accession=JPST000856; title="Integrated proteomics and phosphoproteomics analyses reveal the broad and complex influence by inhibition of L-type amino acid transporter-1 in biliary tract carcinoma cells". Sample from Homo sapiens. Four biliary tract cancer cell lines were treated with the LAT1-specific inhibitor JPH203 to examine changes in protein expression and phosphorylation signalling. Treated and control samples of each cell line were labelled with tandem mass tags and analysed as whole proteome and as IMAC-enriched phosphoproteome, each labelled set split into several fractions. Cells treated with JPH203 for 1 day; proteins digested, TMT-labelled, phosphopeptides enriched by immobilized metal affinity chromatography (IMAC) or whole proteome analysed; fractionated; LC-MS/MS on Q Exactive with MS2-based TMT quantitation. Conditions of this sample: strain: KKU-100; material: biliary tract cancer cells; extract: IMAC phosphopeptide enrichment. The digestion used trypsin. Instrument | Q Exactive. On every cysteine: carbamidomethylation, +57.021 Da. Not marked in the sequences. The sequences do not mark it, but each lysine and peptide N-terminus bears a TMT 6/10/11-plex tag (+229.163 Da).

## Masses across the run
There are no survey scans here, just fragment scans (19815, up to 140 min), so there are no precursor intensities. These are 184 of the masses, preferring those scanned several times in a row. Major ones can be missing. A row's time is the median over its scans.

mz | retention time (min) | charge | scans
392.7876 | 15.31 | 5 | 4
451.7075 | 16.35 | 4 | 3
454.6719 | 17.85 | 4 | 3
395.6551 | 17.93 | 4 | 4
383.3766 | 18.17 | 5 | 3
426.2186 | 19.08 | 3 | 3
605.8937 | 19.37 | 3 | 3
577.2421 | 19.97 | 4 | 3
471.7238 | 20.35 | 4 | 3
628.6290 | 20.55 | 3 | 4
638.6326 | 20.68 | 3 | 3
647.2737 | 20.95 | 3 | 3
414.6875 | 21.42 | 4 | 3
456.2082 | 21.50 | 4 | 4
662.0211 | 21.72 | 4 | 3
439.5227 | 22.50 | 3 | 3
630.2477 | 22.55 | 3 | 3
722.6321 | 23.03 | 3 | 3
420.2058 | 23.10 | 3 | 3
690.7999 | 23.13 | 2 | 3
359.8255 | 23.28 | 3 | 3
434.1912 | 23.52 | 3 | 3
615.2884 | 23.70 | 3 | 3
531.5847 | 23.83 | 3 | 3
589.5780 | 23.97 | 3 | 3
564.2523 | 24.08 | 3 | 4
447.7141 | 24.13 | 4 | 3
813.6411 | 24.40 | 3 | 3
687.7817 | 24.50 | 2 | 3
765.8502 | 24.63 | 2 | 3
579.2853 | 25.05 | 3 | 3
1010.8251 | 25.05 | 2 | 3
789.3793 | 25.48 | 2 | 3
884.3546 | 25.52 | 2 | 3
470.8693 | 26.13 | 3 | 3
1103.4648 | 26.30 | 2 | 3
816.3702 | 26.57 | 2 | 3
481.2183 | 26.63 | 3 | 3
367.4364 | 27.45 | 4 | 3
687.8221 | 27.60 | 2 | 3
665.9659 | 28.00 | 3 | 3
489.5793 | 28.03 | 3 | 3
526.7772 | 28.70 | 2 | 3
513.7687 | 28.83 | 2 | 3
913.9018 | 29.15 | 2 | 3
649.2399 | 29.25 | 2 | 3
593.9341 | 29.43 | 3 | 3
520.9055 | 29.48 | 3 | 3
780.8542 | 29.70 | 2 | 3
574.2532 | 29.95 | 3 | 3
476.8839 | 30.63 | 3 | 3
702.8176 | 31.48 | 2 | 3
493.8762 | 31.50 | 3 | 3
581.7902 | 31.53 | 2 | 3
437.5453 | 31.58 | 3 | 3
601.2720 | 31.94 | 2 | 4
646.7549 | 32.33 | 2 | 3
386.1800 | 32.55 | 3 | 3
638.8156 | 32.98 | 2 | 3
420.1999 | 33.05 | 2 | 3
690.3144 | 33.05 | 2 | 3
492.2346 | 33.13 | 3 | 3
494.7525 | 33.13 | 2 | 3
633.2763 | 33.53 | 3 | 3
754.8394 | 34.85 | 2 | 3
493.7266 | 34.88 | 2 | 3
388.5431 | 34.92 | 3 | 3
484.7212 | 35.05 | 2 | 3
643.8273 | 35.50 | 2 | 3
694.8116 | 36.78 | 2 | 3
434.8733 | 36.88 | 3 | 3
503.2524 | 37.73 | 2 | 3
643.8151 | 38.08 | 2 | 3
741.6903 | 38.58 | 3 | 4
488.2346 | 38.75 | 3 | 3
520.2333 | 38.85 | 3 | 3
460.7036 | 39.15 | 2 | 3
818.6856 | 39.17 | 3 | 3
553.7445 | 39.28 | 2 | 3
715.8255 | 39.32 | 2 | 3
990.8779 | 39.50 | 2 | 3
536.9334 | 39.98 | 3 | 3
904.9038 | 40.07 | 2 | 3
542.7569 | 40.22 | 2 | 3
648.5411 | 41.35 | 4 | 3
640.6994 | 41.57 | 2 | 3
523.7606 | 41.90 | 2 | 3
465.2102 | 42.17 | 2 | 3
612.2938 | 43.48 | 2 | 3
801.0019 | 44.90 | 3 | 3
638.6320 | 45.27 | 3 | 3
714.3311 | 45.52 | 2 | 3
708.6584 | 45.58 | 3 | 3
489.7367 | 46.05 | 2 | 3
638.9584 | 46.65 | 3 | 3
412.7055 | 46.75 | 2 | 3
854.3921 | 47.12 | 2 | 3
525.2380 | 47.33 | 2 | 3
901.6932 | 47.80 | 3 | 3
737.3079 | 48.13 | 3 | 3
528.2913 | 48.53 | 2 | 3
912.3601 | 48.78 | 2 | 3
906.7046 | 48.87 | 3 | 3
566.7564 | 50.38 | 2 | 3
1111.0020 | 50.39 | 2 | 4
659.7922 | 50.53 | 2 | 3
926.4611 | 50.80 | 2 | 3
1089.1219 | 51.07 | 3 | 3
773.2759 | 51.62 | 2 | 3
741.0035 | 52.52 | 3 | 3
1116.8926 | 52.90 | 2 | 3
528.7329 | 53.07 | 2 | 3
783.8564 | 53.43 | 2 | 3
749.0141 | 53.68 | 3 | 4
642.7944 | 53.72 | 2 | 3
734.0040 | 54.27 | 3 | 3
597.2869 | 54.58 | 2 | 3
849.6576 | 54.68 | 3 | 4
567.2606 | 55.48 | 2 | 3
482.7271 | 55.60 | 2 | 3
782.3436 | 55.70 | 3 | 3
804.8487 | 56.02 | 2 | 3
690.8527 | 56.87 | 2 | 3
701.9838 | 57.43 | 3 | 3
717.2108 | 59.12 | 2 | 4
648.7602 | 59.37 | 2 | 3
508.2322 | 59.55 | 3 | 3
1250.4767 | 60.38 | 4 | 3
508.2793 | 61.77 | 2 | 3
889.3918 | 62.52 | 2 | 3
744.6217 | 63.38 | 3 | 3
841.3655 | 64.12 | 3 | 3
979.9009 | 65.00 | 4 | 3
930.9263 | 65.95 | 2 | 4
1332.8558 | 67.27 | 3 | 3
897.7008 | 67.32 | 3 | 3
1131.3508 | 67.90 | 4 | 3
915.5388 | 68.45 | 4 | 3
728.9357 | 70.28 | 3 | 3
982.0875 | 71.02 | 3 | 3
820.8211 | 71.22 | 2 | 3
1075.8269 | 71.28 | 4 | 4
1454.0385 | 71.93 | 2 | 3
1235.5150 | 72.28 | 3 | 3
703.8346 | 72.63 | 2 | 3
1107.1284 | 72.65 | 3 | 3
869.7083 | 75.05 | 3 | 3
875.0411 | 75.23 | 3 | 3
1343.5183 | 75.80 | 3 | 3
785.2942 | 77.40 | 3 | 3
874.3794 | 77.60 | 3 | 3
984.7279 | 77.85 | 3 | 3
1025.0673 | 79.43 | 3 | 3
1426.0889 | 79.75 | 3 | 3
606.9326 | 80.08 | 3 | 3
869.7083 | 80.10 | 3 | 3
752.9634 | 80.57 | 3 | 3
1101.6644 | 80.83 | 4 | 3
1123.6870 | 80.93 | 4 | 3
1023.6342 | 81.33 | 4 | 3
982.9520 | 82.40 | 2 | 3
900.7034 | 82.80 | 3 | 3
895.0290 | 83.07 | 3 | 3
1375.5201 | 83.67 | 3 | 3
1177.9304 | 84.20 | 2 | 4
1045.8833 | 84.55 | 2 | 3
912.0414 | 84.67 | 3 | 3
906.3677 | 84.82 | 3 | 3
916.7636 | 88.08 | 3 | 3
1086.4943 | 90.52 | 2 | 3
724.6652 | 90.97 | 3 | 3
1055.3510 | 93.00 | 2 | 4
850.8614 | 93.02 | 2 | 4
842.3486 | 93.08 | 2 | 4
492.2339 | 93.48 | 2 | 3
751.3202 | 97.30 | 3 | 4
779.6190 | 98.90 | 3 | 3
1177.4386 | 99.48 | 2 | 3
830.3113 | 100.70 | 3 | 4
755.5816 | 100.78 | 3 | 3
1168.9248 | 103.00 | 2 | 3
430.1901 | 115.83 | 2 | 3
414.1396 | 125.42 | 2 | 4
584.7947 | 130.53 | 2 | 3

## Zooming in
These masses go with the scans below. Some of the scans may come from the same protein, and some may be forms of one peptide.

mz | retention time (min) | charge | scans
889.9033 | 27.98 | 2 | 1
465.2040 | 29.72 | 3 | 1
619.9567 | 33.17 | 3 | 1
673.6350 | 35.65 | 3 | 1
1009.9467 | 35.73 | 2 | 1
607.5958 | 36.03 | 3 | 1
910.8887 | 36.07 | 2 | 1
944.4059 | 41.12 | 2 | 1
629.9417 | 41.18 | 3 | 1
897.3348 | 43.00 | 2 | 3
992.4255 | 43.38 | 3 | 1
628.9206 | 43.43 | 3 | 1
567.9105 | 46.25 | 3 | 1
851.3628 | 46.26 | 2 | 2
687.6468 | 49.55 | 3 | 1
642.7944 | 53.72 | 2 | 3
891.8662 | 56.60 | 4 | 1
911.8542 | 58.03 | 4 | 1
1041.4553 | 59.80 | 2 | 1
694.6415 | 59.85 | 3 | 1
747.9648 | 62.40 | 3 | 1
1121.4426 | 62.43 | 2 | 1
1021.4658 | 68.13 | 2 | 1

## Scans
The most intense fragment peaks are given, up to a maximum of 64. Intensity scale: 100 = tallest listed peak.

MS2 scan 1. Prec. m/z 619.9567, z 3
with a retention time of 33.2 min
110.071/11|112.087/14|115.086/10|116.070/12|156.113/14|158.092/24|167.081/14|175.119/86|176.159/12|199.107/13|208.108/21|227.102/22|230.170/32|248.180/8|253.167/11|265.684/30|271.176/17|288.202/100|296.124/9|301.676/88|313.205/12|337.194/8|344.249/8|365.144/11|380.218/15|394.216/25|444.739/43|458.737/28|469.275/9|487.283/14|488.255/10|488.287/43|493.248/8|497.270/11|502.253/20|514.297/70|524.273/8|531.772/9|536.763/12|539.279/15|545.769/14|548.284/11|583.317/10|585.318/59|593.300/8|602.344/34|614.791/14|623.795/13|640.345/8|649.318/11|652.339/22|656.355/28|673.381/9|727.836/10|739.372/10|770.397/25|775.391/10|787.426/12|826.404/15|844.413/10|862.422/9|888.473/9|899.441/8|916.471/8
Ranking:
1) RTDANESSSS(ph)PEIR (prob. 55%)
2) RTDANES(ph)SSSPEIR (prob. 40%)
Too few site-determining ions to place the modification firmly.
From: Lethal(3)malignant brain tumor-like protein 3 (L3MBTL3, Q96JM7)
Labelled peaks, taking the likeliest candidate:
112.09	imm(R-NH3)
158.09	y1-NH3
175.12	y1
199.11	internal-PE-CO
227.10	internal-PE
230.17	intact tag
271.18	y2-NH3
288.20	y2
301.68	b3++
337.19	b4++
394.22	b5++
458.74	b6++
493.25	b7-H2O++
497.27	y4-NH3
502.25	b7++
514.30	y4
536.76	b8-H2O++
545.77	b8++
583.32	y5-H3PO4
585.32	b3-NH3
602.34	b3
623.80	b10-H3PO4++
656.36	b4-NH3
673.38	b4
770.40	b5-NH3
787.43	b5
844.41	y8-H3PO4
888.47	a6
899.44	b6-NH3
916.47	b6

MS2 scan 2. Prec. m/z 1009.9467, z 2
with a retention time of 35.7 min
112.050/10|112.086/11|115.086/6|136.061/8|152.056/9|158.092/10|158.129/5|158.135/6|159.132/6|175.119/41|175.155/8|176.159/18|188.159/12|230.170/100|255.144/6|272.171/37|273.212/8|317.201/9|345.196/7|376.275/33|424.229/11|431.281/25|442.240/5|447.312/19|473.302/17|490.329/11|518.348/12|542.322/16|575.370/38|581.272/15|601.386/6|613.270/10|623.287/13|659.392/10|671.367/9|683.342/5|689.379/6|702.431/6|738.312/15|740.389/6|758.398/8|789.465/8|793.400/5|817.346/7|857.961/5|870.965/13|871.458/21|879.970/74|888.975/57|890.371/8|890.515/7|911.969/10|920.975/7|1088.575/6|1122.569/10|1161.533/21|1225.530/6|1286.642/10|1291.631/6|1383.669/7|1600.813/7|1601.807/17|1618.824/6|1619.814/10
Ranking:
1) SRSES(ph)ETS(ph)TM(ox)AAK (prob. 20%)
2) SRSES(ph)ETST(ph)M(ox)AAK (prob. 15%)
3) SRSES(ph)ET(ph)STM(ox)AAK (prob. 15%)
4) SRSESET(ph)S(ph)TM(ox)AAK (prob. 10%)
Too few site-determining ions to place the modification firmly.
From: Protein ARK2N (ARK2N, Q96B23), if the peptide is right
Labelled peaks, taking the likeliest candidate:
112.09	imm(R-NH3)
230.17	intact tag
317.20	b1
376.28	y1
447.31	y2
473.30	b2
518.35	y3
542.32	b3-H2O
601.39	y4-CH4SO
671.37	b4-H2O
689.38	b4
702.43	y5-CH4SO
758.40	b5-H3PO4

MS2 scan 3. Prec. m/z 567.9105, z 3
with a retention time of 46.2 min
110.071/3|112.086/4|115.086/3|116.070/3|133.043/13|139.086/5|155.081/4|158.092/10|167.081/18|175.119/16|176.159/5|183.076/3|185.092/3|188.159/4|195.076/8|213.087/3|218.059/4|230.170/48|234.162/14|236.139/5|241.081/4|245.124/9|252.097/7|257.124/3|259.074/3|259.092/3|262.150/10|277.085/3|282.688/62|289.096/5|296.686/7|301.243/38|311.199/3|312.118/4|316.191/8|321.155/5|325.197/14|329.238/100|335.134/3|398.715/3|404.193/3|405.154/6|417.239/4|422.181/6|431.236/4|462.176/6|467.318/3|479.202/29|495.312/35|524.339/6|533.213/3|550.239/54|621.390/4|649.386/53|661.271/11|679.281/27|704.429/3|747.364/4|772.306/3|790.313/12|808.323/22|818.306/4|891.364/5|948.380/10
Ranking:
1) VPS(ph)PGM(ox)EEAGCSR (prob. 99%)
From: BRCA1-A complex subunit RAP80 (UIMC1, Q96RL1)
Labelled peaks:
112.09	imm(R-NH3)
133.04	imm(C(cam))
155.08	internal-PG
158.09	y1-NH3
175.12	y1
218.06	internal-GC
230.17	intact tag
241.08	internal-EE-H2O
245.12	y2-NH3
259.07	internal-M(ox)E-H2O
259.09	internal-EE
262.15	y2
277.09	internal-M(ox)E
289.10	internal-AGC
301.24	a1
329.24	b1
405.15	y3-NH3
422.18	y3
462.18	y4-NH3
479.20	y4
495.31	b3-H3PO4
533.21	y5-NH3
550.24	y5
649.39	b5-H3PO4
661.27	y6-H2O
679.28	y6
747.36	b5
790.31	y7-H2O
808.32	y7
891.36	y8-CH4SO
948.38	y9-CH4SO

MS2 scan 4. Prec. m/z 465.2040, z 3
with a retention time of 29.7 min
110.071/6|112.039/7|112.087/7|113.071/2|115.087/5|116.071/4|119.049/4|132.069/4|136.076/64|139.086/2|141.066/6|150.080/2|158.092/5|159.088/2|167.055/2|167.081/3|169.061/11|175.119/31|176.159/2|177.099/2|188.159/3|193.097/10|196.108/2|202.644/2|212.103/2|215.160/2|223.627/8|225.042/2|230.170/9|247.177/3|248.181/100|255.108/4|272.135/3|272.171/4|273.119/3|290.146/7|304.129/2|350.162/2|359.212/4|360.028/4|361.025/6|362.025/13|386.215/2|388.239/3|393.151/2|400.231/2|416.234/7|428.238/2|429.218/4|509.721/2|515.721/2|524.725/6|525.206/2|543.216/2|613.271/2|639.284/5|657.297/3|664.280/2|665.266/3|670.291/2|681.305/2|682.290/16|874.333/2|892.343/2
Ranking: no peptide assigned

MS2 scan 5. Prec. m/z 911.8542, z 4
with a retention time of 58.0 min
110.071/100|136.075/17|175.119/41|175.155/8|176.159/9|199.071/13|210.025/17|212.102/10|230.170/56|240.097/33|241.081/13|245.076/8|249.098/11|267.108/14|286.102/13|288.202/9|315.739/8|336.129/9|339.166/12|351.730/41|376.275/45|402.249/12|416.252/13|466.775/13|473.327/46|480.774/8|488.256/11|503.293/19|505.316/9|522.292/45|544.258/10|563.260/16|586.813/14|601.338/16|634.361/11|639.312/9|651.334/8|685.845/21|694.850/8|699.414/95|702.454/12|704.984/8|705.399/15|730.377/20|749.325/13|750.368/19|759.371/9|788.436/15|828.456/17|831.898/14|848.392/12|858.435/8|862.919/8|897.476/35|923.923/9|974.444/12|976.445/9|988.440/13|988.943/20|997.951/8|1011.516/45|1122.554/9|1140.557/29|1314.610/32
Ranking:
1) KDEET(ph)EESEY(ph)DS(ph)EHENS(ph)EPVTNIR (prob. 95%)
From: Pericentriolar material 1 protein (PCM1, Q15154)
Labelled peaks:
110.07	imm(H)
136.08	imm(Y)
175.12	y1
230.17	intact tag
245.08	internal-DE
249.10	internal-EH-H2O
267.11	internal-EH
288.20	y2
351.73	b2++
402.25	y3
416.25	b3++
480.77	b4++
503.29	y4
522.29	b5-H3PO4++
586.81	b6-H3PO4++
639.31	y11-H3PO4++
651.33	b7-H3PO4++
694.85	b8-H3PO4++
699.41	y6
702.45	b2
759.37	b9-H3PO4++
828.46	y7
897.48	y8-H3PO4
1011.52	y9-H3PO4
1140.56	y10-H3PO4

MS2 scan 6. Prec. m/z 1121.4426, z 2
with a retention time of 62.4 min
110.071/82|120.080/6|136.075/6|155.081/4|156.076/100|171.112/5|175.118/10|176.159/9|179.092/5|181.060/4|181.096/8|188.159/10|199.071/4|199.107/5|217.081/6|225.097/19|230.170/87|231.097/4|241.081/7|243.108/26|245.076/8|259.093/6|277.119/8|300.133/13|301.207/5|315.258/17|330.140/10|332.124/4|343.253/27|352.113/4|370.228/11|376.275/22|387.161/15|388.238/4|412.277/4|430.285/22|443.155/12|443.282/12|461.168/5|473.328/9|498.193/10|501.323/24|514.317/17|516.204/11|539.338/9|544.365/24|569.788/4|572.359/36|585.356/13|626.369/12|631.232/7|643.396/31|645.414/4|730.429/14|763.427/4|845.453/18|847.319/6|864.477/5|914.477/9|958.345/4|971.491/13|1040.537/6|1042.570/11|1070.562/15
Ranking:
1) ISAAASDS(ph)GVES(ph)FDEGSSH (prob. 99%)
From: Epidermal growth factor receptor kinase substrate 8 (EPS8, Q12929)
Labelled peaks:
110.07	imm(H)
120.08	imm(F)
156.08	y1
217.08	internal-DE-CO
225.10	y2-H2O
230.17	intact tag
243.11	y2
245.08	internal-DE
315.26	a1
330.14	y3
343.25	b1
387.16	y4
412.28	b2-H2O
430.29	b2
473.33	a3
498.19	y5-H2O
501.32	b3
516.20	y5
544.37	a4
572.36	b4
631.23	y6
643.40	b5
730.43	b6
845.45	b7
847.32	y8-H3PO4
914.48	b8-H3PO4
971.49	b9-H3PO4
1070.56	b10-H3PO4

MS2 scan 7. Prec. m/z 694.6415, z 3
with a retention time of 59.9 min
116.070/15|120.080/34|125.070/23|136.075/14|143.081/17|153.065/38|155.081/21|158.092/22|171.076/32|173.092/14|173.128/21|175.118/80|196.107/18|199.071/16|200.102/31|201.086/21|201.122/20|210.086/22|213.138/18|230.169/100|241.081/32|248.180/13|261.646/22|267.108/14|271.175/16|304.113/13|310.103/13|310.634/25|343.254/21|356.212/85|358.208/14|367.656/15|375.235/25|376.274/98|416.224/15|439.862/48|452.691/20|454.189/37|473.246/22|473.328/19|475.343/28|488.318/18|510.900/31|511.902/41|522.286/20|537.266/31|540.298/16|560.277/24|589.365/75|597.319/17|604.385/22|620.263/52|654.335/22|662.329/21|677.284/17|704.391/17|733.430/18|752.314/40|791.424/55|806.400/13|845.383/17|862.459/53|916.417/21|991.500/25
Ranking:
1) GS(ph)PSGGST(ph)AEASDTLSIR (prob. 70%)
2) GS(ph)PSGGS(ph)TAEASDTLSIR (prob. 25%)
Too few site-determining ions to place the modification firmly.
From: NHS-like protein 3 (NHSL3, Q9P206)
Labelled peaks, taking the likeliest candidate:
158.09	y1-NH3
175.12	y1
230.17	intact tag
271.18	y2-NH3
304.11	internal-SDT
356.21	b2-H3PO4
358.21	y3-NH3
375.24	y3
454.19	b2
488.32	y4
540.30	b4-H3PO4
589.37	y5
597.32	b5-H3PO4
620.26	b4-H2O
654.34	b6-H3PO4
677.28	b5-H2O
704.39	y6
752.31	b6
791.42	y7
862.46	y8
991.50	y9

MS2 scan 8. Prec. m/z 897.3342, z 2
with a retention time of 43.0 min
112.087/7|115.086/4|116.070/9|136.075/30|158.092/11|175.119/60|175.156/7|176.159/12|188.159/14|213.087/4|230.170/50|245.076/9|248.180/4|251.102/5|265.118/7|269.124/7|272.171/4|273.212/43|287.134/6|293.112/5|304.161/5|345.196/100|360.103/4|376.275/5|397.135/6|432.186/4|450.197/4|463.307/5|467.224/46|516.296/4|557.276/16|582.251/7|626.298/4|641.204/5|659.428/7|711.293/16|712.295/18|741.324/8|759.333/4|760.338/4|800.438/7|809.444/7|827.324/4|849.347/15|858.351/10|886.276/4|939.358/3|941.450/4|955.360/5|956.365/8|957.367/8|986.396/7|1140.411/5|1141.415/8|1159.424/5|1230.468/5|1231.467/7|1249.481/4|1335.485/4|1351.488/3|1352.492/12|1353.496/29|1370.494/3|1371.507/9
Ranking:
1) DPDS(ph)DEDEDYER (prob. 99%)
From: Splicing factor 45 (RBM17, Q96I25)
Labelled peaks:
112.09	imm(R-NH3)
136.08	imm(Y)
158.09	y1-NH3
175.12	y1
213.09	internal-PD
230.17	intact tag
245.08	internal-DE
265.12	internal-YE-CO
287.13	y2-NH3
293.11	internal-YE
304.16	y2
345.20	b1
360.10	internal-DED
450.20	y3-NH3
467.22	y3
557.28	b3
582.25	y4
626.30	b4-H3PO4
711.29	y5
741.32	b5-H3PO4
955.36	y7
1351.49	y11-H3PO4

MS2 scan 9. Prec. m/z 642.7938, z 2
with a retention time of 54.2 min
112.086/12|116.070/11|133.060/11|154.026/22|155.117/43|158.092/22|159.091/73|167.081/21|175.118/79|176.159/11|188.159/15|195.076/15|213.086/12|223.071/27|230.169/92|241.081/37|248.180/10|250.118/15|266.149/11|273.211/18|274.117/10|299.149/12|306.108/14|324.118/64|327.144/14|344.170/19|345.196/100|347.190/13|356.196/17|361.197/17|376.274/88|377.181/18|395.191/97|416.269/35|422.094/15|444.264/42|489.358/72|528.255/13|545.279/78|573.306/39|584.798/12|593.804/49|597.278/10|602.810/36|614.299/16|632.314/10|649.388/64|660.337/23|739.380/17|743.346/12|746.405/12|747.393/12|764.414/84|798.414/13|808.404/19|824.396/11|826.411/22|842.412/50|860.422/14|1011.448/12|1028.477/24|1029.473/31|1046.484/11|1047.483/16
Ranking:
1) DVES(ph)PSWR (prob. 85%)
2) DVESPS(ph)WR (prob. 10%)
Too few site-determining ions to place the modification firmly.
From: Unconventional myosin-Ic (MYO1C, O00159)
Labelled peaks, taking the likeliest candidate:
112.09	imm(R-NH3)
158.09	y1-NH3
159.09	imm(W)
175.12	y1
230.17	intact tag
344.17	y2-NH3
345.20	b1
361.20	y2
416.27	a2
444.26	b2
528.26	y4-NH3
545.28	y4
573.31	b3
593.80	parent-H3PO4++
614.30	y5-H3PO4
739.38	b5-H3PO4
743.35	y6-H3PO4
826.41	b6-H3PO4
842.41	y7-H3PO4

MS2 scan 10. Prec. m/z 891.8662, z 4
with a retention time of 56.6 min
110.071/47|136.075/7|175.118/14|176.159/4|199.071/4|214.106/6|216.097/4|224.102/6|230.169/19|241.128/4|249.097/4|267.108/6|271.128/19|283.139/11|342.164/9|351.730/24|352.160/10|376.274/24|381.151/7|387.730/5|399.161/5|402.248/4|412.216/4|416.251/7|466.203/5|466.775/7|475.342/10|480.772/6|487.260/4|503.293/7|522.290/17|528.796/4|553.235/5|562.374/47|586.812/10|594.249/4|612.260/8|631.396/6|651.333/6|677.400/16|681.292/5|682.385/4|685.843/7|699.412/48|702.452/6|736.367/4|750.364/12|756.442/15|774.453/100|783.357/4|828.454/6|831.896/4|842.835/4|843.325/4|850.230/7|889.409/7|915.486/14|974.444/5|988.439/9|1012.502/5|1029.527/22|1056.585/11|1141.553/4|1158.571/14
Ranking:
1) KDEET(ph)EESEY(ph)DS(ph)EHENSEPVTNIR (prob. 50%)
2) KDEET(ph)EES(ph)EYDS(ph)EHENSEPVTNIR (prob. 30%)
3) KDEET(ph)EES(ph)EY(ph)DSEHENSEPVTNIR (prob. 20%)
Too few site-determining ions to place the modification firmly.
From: Pericentriolar material 1 protein (PCM1, Q15154)
Labelled peaks, taking the likeliest candidate:
110.07	imm(H)
136.08	imm(Y)
175.12	y1
230.17	intact tag
351.73	b2++
381.15	internal-HEN
402.25	y3
412.22	internal-PVTN
416.25	b3++
480.77	b4++
503.29	y4
522.29	b5-H3PO4++
586.81	b6-H3PO4++
651.33	b7-H3PO4++
682.39	y6-NH3
699.41	y6
702.45	b2
828.45	y7
915.49	y8
1012.50	y9-NH3
1029.53	y9
1141.55	b5
1158.57	y10

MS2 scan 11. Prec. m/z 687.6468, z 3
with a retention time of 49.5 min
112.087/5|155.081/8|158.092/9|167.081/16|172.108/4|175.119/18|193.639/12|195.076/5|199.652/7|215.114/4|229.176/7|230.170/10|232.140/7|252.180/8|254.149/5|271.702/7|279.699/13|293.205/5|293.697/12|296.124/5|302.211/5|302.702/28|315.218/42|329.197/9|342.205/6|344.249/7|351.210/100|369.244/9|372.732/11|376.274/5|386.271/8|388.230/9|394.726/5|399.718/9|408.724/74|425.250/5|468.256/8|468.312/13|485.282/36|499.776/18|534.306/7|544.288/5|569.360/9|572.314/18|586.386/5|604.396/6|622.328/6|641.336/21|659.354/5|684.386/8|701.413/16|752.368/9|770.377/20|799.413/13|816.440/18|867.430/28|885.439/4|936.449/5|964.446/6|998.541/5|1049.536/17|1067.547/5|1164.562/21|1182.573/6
Ranking:
1) RVT(ph)N(deam)DIS(ph)PESSPGVGR (prob. 85%)
From: Pericentriolar material 1 protein (PCM1, Q15154)
Labelled peaks:
112.09	imm(R-NH3)
158.09	y1-NH3
175.12	y1
193.64	b1++
215.11	y2-NH3
230.17	intact tag
232.14	y2
254.15	internal-PGV
342.21	b4-H3PO4++
386.27	b1
388.23	y4
399.72	b5-H3PO4++
468.26	y5-NH3
468.31	b2-NH3
485.28	y5
572.31	y6
641.34	y7-H2O
770.38	y8-H2O
867.43	y9-H2O
885.44	y9
1067.55	y11-H3PO4
1182.57	y12-H3PO4

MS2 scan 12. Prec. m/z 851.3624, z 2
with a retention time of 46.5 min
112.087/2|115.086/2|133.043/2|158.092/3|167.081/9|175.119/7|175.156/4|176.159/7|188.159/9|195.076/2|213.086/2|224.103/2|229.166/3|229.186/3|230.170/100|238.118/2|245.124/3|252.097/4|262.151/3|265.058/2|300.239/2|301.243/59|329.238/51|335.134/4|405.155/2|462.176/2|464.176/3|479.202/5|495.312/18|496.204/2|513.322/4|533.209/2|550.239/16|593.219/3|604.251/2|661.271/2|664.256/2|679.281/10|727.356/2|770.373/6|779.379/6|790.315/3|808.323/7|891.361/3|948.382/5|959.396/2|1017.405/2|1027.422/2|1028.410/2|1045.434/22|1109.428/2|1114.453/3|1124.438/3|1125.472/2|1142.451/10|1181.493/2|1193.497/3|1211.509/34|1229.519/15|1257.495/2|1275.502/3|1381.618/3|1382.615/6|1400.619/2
The same neutral mass as scan 3, in a different charge state and at about the same time. The peaks in common include scan 3's b1, y1, y2, y4, y5, y6 and y7.
Ranking:
1) VPS(ph)PGM(ox)EEAGCSR (prob. 99%)
From: BRCA1-A complex subunit RAP80 (UIMC1, Q96RL1)
Labelled peaks:
112.09	imm(R-NH3)
133.04	imm(C(cam))
158.09	y1-NH3
175.12	y1
230.17	intact tag
245.12	y2-NH3
262.15	y2
301.24	a1
329.24	b1
405.16	y3-NH3
462.18	y4-NH3
479.20	y4
495.31	b3-H3PO4
533.21	y5-NH3
550.24	y5
661.27	y6-H2O
679.28	y6
790.32	y7-H2O
808.32	y7
891.36	y8-CH4SO
948.38	y9-CH4SO
1045.43	y10-CH4SO
1109.43	y10
1275.50	y12-H3PO4

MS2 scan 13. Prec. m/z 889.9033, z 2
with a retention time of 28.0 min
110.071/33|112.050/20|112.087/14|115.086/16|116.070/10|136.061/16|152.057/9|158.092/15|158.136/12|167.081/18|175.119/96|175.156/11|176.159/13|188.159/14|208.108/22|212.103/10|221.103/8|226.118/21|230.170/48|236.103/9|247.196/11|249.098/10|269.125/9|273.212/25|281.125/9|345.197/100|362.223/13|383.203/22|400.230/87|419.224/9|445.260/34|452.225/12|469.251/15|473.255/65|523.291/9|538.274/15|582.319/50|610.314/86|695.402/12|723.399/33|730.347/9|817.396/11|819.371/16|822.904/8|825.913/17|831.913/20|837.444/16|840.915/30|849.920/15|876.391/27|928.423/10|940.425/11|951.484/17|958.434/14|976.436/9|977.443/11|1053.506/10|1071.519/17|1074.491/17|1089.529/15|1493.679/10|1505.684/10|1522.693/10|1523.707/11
Ranking:
1) DQHLNNSSSS(ph)PQR (prob. 95%)
From: Pericentriolar material 1 protein (PCM1, Q15154)
Labelled peaks:
110.07	imm(H)
112.09	imm(R-NH3)
158.09	y1-NH3
175.12	y1
226.12	internal-PQ
230.17	intact tag
345.20	b1
383.20	y3-NH3
400.23	y3
445.26	a2
469.25	y4-H3PO4
473.26	b2
582.32	a3
610.31	b3
695.40	a4
723.40	b4
730.35	y7-H3PO4
837.44	b5
840.92	parent-H3PO4++
951.48	b6
958.43	y9-H3PO4
1071.52	y10-H3PO4

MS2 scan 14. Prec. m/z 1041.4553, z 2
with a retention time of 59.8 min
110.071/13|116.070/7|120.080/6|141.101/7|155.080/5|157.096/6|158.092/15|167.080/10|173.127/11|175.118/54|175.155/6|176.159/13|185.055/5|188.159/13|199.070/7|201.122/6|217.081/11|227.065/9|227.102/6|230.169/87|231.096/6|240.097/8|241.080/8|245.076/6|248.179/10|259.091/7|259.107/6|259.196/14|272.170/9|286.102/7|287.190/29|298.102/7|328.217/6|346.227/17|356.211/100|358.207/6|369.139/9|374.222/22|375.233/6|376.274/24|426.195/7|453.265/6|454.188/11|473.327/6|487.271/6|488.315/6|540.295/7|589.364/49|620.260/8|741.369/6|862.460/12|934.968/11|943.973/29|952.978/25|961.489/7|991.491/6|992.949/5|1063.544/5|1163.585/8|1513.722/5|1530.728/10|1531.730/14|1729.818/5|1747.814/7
Ranking:
1) GS(ph)PSGGS(ph)TAEASDTLSIR (prob. 55%)
2) GS(ph)PSGGST(ph)AEASDTLSIR (prob. 30%)
3) GS(ph)PS(ph)GGSTAEASDTLSIR (prob. 10%)
Too few site-determining ions to place the modification firmly.
From: NHS-like protein 3 (NHSL3, Q9P206)
Labelled peaks, taking the likeliest candidate:
158.09	y1-NH3
173.13	internal-LS-CO
175.12	y1
199.07	internal-DT-H2O
201.12	internal-LS
217.08	internal-DT
230.17	intact tag
259.20	a1
287.19	b1
356.21	b2-H3PO4
358.21	y3-NH3
375.23	y3
426.20	a2
453.27	b3-H3PO4
454.19	b2
488.32	y4
540.30	b4-H3PO4
589.36	y5
620.26	b4-H2O
862.46	y8
1163.59	y11
1530.73	y16-H3PO4
1531.73	y16-H3PO4 iso1

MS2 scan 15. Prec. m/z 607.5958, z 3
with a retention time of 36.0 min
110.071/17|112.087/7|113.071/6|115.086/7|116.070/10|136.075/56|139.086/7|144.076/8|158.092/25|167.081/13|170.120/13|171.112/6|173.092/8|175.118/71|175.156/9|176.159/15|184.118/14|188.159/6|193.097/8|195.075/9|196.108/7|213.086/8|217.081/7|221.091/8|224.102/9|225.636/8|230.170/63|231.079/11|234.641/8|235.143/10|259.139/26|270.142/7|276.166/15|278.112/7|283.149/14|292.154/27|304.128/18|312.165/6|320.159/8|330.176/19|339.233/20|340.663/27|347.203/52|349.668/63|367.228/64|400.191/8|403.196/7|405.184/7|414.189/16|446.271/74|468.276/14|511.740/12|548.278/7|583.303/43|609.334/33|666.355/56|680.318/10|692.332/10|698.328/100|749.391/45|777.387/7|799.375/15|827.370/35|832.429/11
Ranking:
1) HTDDEM(ox)T(ph)GYVATR (prob. 99%)
From: Mitogen-activated protein kinase 14 (MAPK14, Q16539)
Labelled peaks:
110.07	imm(H)
112.09	imm(R-NH3)
136.08	imm(Y)
158.09	y1-NH3
171.11	internal-VA
173.09	internal-AT
175.12	y1
184.12	b1++
193.10	internal-GY-CO
217.08	internal-TD
221.09	internal-GY
225.64	b2-H2O++
230.17	intact tag
234.64	b2++
259.14	y2-NH3
276.17	y2
283.15	b3-H2O++
292.15	b3++
320.16	internal-GYV
330.18	y3-NH3
339.23	a1
340.66	b4-H2O++
347.20	y3
349.67	b4++
367.23	b1
405.18	b5-H2O++
414.19	b5++
446.27	y4
468.28	b2
583.30	b3
609.33	y5
666.36	y6
680.32	b4-H2O
698.33	b4
749.39	y7-H3PO4
799.38	a5
827.37	b5

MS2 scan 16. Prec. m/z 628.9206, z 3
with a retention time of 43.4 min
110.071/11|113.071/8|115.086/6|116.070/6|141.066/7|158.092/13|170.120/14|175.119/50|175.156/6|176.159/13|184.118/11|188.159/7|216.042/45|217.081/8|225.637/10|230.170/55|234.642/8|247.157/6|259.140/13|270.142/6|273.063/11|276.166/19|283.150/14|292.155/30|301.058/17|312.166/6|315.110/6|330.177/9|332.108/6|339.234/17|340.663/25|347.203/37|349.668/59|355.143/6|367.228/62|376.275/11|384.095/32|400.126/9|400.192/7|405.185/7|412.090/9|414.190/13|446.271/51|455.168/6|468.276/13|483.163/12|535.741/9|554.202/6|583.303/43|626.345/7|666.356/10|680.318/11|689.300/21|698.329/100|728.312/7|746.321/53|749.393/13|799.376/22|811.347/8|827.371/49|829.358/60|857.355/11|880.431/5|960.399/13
Compared with scan 15, this peptide measures about 63.97 Da heavier. Shared peaks include scan 15's b4, b4++, b5, b5++, y1, y2, y3 and y4.
Ranking:
1) HTDDEMT(ph)GY(ph)VATR (prob. 99%)
From: Mitogen-activated protein kinase 14 (MAPK14, Q16539)
Labelled peaks:
110.07	imm(H)
158.09	y1-NH3
175.12	y1
184.12	b1++
216.04	imm(Y(ph))
217.08	internal-TD
225.64	b2-H2O++
230.17	intact tag
234.64	b2++
259.14	y2-NH3
273.06	internal-GY(ph)-CO
276.17	y2
283.15	b3-H2O++
292.16	b3++
301.06	internal-GY(ph)
330.18	y3-NH3
332.11	internal-TDD
339.23	a1
340.66	b4-H2O++
347.20	y3
349.67	b4++
367.23	b1
400.13	internal-GY(ph)V
405.19	b5-H2O++
414.19	b5++
446.27	y4
455.17	y7-H2O++
468.28	b2
583.30	b3
680.32	b4-H2O
689.30	y5
698.33	b4
728.31	y6-H2O
746.32	y6
799.38	a5
827.37	b5
829.36	y7-H3PO4
960.40	y8-H3PO4

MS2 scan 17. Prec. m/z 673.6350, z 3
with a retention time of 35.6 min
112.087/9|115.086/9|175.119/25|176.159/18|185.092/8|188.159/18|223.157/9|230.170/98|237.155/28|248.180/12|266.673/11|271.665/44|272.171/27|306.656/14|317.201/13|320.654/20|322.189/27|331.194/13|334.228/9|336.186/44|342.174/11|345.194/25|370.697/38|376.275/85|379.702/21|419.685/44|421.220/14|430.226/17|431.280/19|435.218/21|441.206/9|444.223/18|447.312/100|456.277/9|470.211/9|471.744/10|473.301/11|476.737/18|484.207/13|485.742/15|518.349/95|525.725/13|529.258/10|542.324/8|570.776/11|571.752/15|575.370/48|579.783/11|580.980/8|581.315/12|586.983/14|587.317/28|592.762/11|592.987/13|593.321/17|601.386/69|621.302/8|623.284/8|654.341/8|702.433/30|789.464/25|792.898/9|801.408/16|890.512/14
Ranking:
1) SRS(ph)ES(ph)ETSTM(ox)AAK (prob. 60%)
2) SRS(ph)ESETS(ph)TM(ox)AAK (prob. 15%)
3) SRS(ph)ESET(ph)STM(ox)AAK (prob. 15%)
4) SRS(ph)ESETST(ph)M(ox)AAK (prob. 5%)
Too few site-determining ions to place the modification firmly.
From: Protein ARK2N (ARK2N, Q96B23)
Labelled peaks, taking the likeliest candidate:
112.09	imm(R-NH3)
230.17	intact tag
237.16	b2++
271.67	b3-H3PO4++
317.20	b1
320.65	b3++
336.19	b4-H3PO4++
376.28	y1
419.69	b5-H3PO4++
447.31	y2
456.28	b2-NH3
473.30	b2
484.21	b6-H3PO4++
518.35	y3
542.32	b3-H3PO4
601.39	y4-CH4SO
702.43	y5-CH4SO
789.46	y6-CH4SO
890.51	y7-CH4SO

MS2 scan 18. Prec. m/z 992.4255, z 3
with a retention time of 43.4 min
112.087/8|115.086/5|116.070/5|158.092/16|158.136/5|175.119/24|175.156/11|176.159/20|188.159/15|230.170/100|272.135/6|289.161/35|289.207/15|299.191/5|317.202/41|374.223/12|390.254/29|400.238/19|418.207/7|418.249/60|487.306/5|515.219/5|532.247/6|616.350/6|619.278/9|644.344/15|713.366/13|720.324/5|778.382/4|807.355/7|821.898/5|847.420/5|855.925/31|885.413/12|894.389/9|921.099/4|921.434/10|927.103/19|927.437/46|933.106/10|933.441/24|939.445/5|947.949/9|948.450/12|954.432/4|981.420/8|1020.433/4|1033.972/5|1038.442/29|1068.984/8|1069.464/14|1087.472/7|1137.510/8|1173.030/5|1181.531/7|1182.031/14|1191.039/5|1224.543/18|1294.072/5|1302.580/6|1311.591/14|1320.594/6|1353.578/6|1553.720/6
Ranking:
1) STPES(ph)GDS(ph)DKESVGSSSTSNEGGR (prob. 99%)
From: OTU domain-containing protein 7B (OTUD7B, Q6GQQ9)
Labelled peaks:
112.09	imm(R-NH3)
158.09	y1-NH3
175.12	y1
230.17	intact tag
272.14	y3-NH3
289.16	y3
289.21	a1
317.20	b1
390.25	a2
400.24	b2-H2O
418.21	y4
418.25	b2
487.31	a3
515.22	y5-NH3
532.25	y5
616.35	a4
619.28	y6
644.34	b4
713.37	b5-H3PO4
720.32	y7
807.36	y8
855.93	y15++
885.41	b7-H3PO4
894.39	y9
947.95	y17-H3PO4++
948.45	y17-H3PO4++ iso1
981.42	y10
1020.43	y11-H2O
1033.97	y19-H3PO4++
1038.44	y11
1137.51	y12
1224.54	y13
1353.58	y14

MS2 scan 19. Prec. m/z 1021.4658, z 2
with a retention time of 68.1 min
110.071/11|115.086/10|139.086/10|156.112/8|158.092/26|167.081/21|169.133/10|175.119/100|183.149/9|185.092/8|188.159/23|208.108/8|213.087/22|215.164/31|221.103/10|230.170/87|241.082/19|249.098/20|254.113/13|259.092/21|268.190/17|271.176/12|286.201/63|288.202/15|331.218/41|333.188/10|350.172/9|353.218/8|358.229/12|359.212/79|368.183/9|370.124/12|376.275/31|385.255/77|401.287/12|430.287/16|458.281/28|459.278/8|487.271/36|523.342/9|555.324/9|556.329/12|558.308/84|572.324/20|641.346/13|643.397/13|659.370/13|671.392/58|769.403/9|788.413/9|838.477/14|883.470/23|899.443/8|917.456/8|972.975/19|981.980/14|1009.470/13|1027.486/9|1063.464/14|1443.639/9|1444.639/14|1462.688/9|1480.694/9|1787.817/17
Ranking:
1) EVNS(ph)QEEEEEELLR (prob. 99%)
From: BRCA1-A complex subunit RAP80 (UIMC1, Q96RL1)
Labelled peaks:
158.09	y1-NH3
175.12	y1
230.17	intact tag
271.18	y2-NH3
288.20	y2
331.22	a1
359.21	b1
401.29	y3
430.29	a2
458.28	b2
572.32	b3
641.35	b4-H3PO4
659.37	y5
769.40	b5-H3PO4
788.41	y6
899.44	y7-H2O
917.46	y7
1027.49	b7-H3PO4

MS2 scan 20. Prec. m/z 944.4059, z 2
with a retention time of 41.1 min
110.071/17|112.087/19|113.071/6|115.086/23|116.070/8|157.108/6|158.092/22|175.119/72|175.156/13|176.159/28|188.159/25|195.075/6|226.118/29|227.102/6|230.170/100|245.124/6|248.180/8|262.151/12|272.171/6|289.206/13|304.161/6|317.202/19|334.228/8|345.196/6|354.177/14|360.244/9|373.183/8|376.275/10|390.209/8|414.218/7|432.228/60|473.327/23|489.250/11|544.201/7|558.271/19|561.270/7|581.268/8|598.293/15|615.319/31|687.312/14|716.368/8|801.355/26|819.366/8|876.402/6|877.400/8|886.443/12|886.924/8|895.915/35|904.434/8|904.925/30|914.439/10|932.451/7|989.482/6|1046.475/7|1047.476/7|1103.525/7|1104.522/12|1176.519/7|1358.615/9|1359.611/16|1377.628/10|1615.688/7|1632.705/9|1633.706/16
Ranking:
1) SDGS(ph)ENLCTPQQSR (prob. 99%)
From: Pericentriolar material 1 protein (PCM1, Q15154)
Labelled peaks:
112.09	imm(R-NH3)
157.11	y1-H2O
158.09	y1-NH3
175.12	y1
230.17	intact tag
245.12	y2-NH3
262.15	y2
289.21	a1
317.20	b1
354.18	internal-PQQ
373.18	y3-NH3
390.21	y3
414.22	b2-H2O
432.23	b2
489.25	b3
558.27	b4-H3PO4
598.29	y5-NH3
615.32	y5
687.31	b5-H3PO4
716.37	y6
801.36	b6-H3PO4
876.40	y7
914.44	b7-H3PO4
989.48	y8
1103.53	y9
1358.62	y12-H3PO4

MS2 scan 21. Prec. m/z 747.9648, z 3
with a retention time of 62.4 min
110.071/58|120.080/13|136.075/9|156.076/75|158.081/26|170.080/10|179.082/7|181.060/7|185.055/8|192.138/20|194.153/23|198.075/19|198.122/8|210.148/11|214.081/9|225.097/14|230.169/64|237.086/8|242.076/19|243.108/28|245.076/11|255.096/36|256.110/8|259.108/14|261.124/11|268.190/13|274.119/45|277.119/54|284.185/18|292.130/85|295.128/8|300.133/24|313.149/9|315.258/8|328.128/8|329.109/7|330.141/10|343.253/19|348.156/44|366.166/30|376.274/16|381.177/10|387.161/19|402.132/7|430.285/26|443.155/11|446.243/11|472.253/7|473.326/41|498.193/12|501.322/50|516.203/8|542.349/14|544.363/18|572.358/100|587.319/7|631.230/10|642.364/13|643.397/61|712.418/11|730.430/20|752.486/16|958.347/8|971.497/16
Same neutral mass as scan 6, in a different charge state and at about the same time. The peaks in common include that scan's b5, b6, y1, y2, y3, y4, y5 and y6.
Ranking:
1) ISAAASDS(ph)GVES(ph)FDEGSSH (prob. 95%)
From: Epidermal growth factor receptor kinase substrate 8 (EPS8, Q12929)
Labelled peaks:
110.07	imm(H)
120.08	imm(F)
156.08	y1
225.10	y2-H2O
230.17	intact tag
243.11	y2
245.08	internal-DE
315.26	a1
330.14	y3
343.25	b1
387.16	y4
430.29	b2
473.33	a3
498.19	y5-H2O
501.32	b3
516.20	y5
544.36	a4
572.36	b4
631.23	y6
643.40	b5
712.42	b6-H2O
730.43	b6
971.50	b9-H3PO4

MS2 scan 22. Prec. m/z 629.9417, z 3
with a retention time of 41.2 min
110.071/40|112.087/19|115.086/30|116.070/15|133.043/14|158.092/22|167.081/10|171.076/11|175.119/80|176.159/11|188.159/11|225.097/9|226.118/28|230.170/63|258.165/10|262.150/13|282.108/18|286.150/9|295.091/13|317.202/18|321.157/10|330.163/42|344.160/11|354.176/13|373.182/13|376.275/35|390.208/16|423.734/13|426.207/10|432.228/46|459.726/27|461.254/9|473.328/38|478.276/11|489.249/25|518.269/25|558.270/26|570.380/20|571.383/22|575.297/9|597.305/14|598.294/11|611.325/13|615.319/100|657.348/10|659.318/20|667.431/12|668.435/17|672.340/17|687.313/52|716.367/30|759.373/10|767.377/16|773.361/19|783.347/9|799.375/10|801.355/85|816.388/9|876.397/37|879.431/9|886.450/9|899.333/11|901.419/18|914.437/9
Same neutral mass as scan 20, at another charge and at about the same time. The peaks in common include that scan's b2, b3, y1, y2, y3, y5, y6 and y7.
Ranking:
1) SDGS(ph)ENLCTPQQSR (prob. 99%)
From: Pericentriolar material 1 protein (PCM1, Q15154)
Labelled peaks:
112.09	imm(R-NH3)
133.04	imm(C(cam))
158.09	y1-NH3
175.12	y1
226.12	internal-PQ
230.17	intact tag
262.15	y2
317.20	b1
354.18	internal-PQQ
373.18	y3-NH3
390.21	y3
432.23	b2
461.25	a3
489.25	b3
518.27	y4
558.27	b4-H3PO4
597.31	y5-H2O
598.29	y5-NH3
615.32	y5
687.31	b5-H3PO4
716.37	y6
801.36	b6-H3PO4
876.40	y7
899.33	b6
914.44	b7-H3PO4

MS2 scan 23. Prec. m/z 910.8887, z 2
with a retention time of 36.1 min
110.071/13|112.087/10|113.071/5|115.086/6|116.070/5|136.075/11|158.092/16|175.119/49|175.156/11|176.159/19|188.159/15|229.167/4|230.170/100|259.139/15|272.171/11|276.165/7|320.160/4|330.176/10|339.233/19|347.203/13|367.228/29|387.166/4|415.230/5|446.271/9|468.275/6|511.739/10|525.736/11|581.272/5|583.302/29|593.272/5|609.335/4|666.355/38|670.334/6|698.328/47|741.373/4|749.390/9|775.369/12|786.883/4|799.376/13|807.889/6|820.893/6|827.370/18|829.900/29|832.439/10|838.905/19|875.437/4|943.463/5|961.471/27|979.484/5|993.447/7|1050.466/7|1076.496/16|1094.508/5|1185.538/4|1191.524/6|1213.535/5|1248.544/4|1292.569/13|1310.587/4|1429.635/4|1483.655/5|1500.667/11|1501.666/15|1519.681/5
Same neutral mass as scan 15, in a different charge state and at about the same time. The peaks in common include that scan's b4, b5, y1, y2, y3, y4, y5 and y6.
Ranking:
1) HTDDEM(ox)T(ph)GYVATR (prob. 99%)
From: Mitogen-activated protein kinase 14 (MAPK14, Q16539)
Labelled peaks:
110.07	imm(H)
112.09	imm(R-NH3)
136.08	imm(Y)
158.09	y1-NH3
175.12	y1
230.17	intact tag
259.14	y2-NH3
276.17	y2
320.16	internal-GYV
330.18	y3-NH3
339.23	a1
347.20	y3
367.23	b1
446.27	y4
468.28	b2
583.30	b3
609.34	y5
666.36	y6
670.33	a4
698.33	b4
749.39	y7-H3PO4
799.38	a5
827.37	b5

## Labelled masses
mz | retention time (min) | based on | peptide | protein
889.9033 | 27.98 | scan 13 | DQHLNNSSSS(ph)PQR | PCM1
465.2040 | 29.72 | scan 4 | not assigned | -
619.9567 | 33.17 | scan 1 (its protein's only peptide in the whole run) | RTDANESSSS(ph)PEIR (site uncertain) | L3MBTL3 (rests on one peptide)
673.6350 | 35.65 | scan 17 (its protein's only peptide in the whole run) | SRS(ph)ES(ph)ETSTM(ox)AAK (site uncertain) | ARK2N (rests on one peptide)
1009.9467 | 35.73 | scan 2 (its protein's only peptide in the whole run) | SRSES(ph)ETS(ph)TM(ox)AAK (only a guess) | ARK2N, if the peptide is right (rests on one peptide)
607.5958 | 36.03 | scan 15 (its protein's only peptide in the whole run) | HTDDEM(ox)T(ph)GYVATR | MAPK14 (rests on one peptide)
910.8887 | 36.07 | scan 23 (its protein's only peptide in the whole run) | HTDDEM(ox)T(ph)GYVATR | MAPK14 (rests on one peptide)
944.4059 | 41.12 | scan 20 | SDGS(ph)ENLCTPQQSR | PCM1
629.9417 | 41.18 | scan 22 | SDGS(ph)ENLCTPQQSR | PCM1
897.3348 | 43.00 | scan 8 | DPDS(ph)DEDEDYER | RBM17
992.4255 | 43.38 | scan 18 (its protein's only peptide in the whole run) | STPES(ph)GDS(ph)DKESVGSSSTSNEGGR | OTUD7B (rests on one peptide)
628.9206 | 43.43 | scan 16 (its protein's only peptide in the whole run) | HTDDEMT(ph)GY(ph)VATR | MAPK14 (rests on one peptide)
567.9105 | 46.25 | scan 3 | VPS(ph)PGM(ox)EEAGCSR | UIMC1
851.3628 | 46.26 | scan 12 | VPS(ph)PGM(ox)EEAGCSR | UIMC1
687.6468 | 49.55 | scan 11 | RVT(ph)N(deam)DIS(ph)PESSPGVGR | PCM1
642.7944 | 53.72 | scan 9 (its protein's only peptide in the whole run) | DVES(ph)PSWR (site uncertain) | MYO1C (rests on one peptide)
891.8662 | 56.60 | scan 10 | KDEET(ph)EESEY(ph)DS(ph)EHENSEPVTNIR (site uncertain) | PCM1
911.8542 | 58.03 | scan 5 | KDEET(ph)EESEY(ph)DS(ph)EHENS(ph)EPVTNIR | PCM1
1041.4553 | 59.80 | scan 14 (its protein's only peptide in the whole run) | GS(ph)PSGGS(ph)TAEASDTLSIR (site uncertain) | NHSL3 (rests on one peptide)
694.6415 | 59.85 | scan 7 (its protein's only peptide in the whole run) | GS(ph)PSGGST(ph)AEASDTLSIR (site uncertain) | NHSL3 (rests on one peptide)
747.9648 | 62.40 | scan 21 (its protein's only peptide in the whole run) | ISAAASDS(ph)GVES(ph)FDEGSSH | EPS8 (rests on one peptide)
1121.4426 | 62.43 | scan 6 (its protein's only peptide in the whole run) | ISAAASDS(ph)GVES(ph)FDEGSSH | EPS8 (rests on one peptide)
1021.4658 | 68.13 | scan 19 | EVNS(ph)QEEEEEELLR | UIMC1

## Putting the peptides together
- Scans 3, 12 and 19: 2 peptides of BRCA1-A complex subunit RAP80 (UIMC1, Q96RL1). These scans cover residues 98-111 and 651-663 of its 719 residues.
- Scans 5, 10, 11, 13, 20 and 22: 4 peptides of Pericentriolar material 1 protein (PCM1, Q15154). These scans cover residues 59-74, 422-434, 526-549 and 869-882 of its 2024 residues.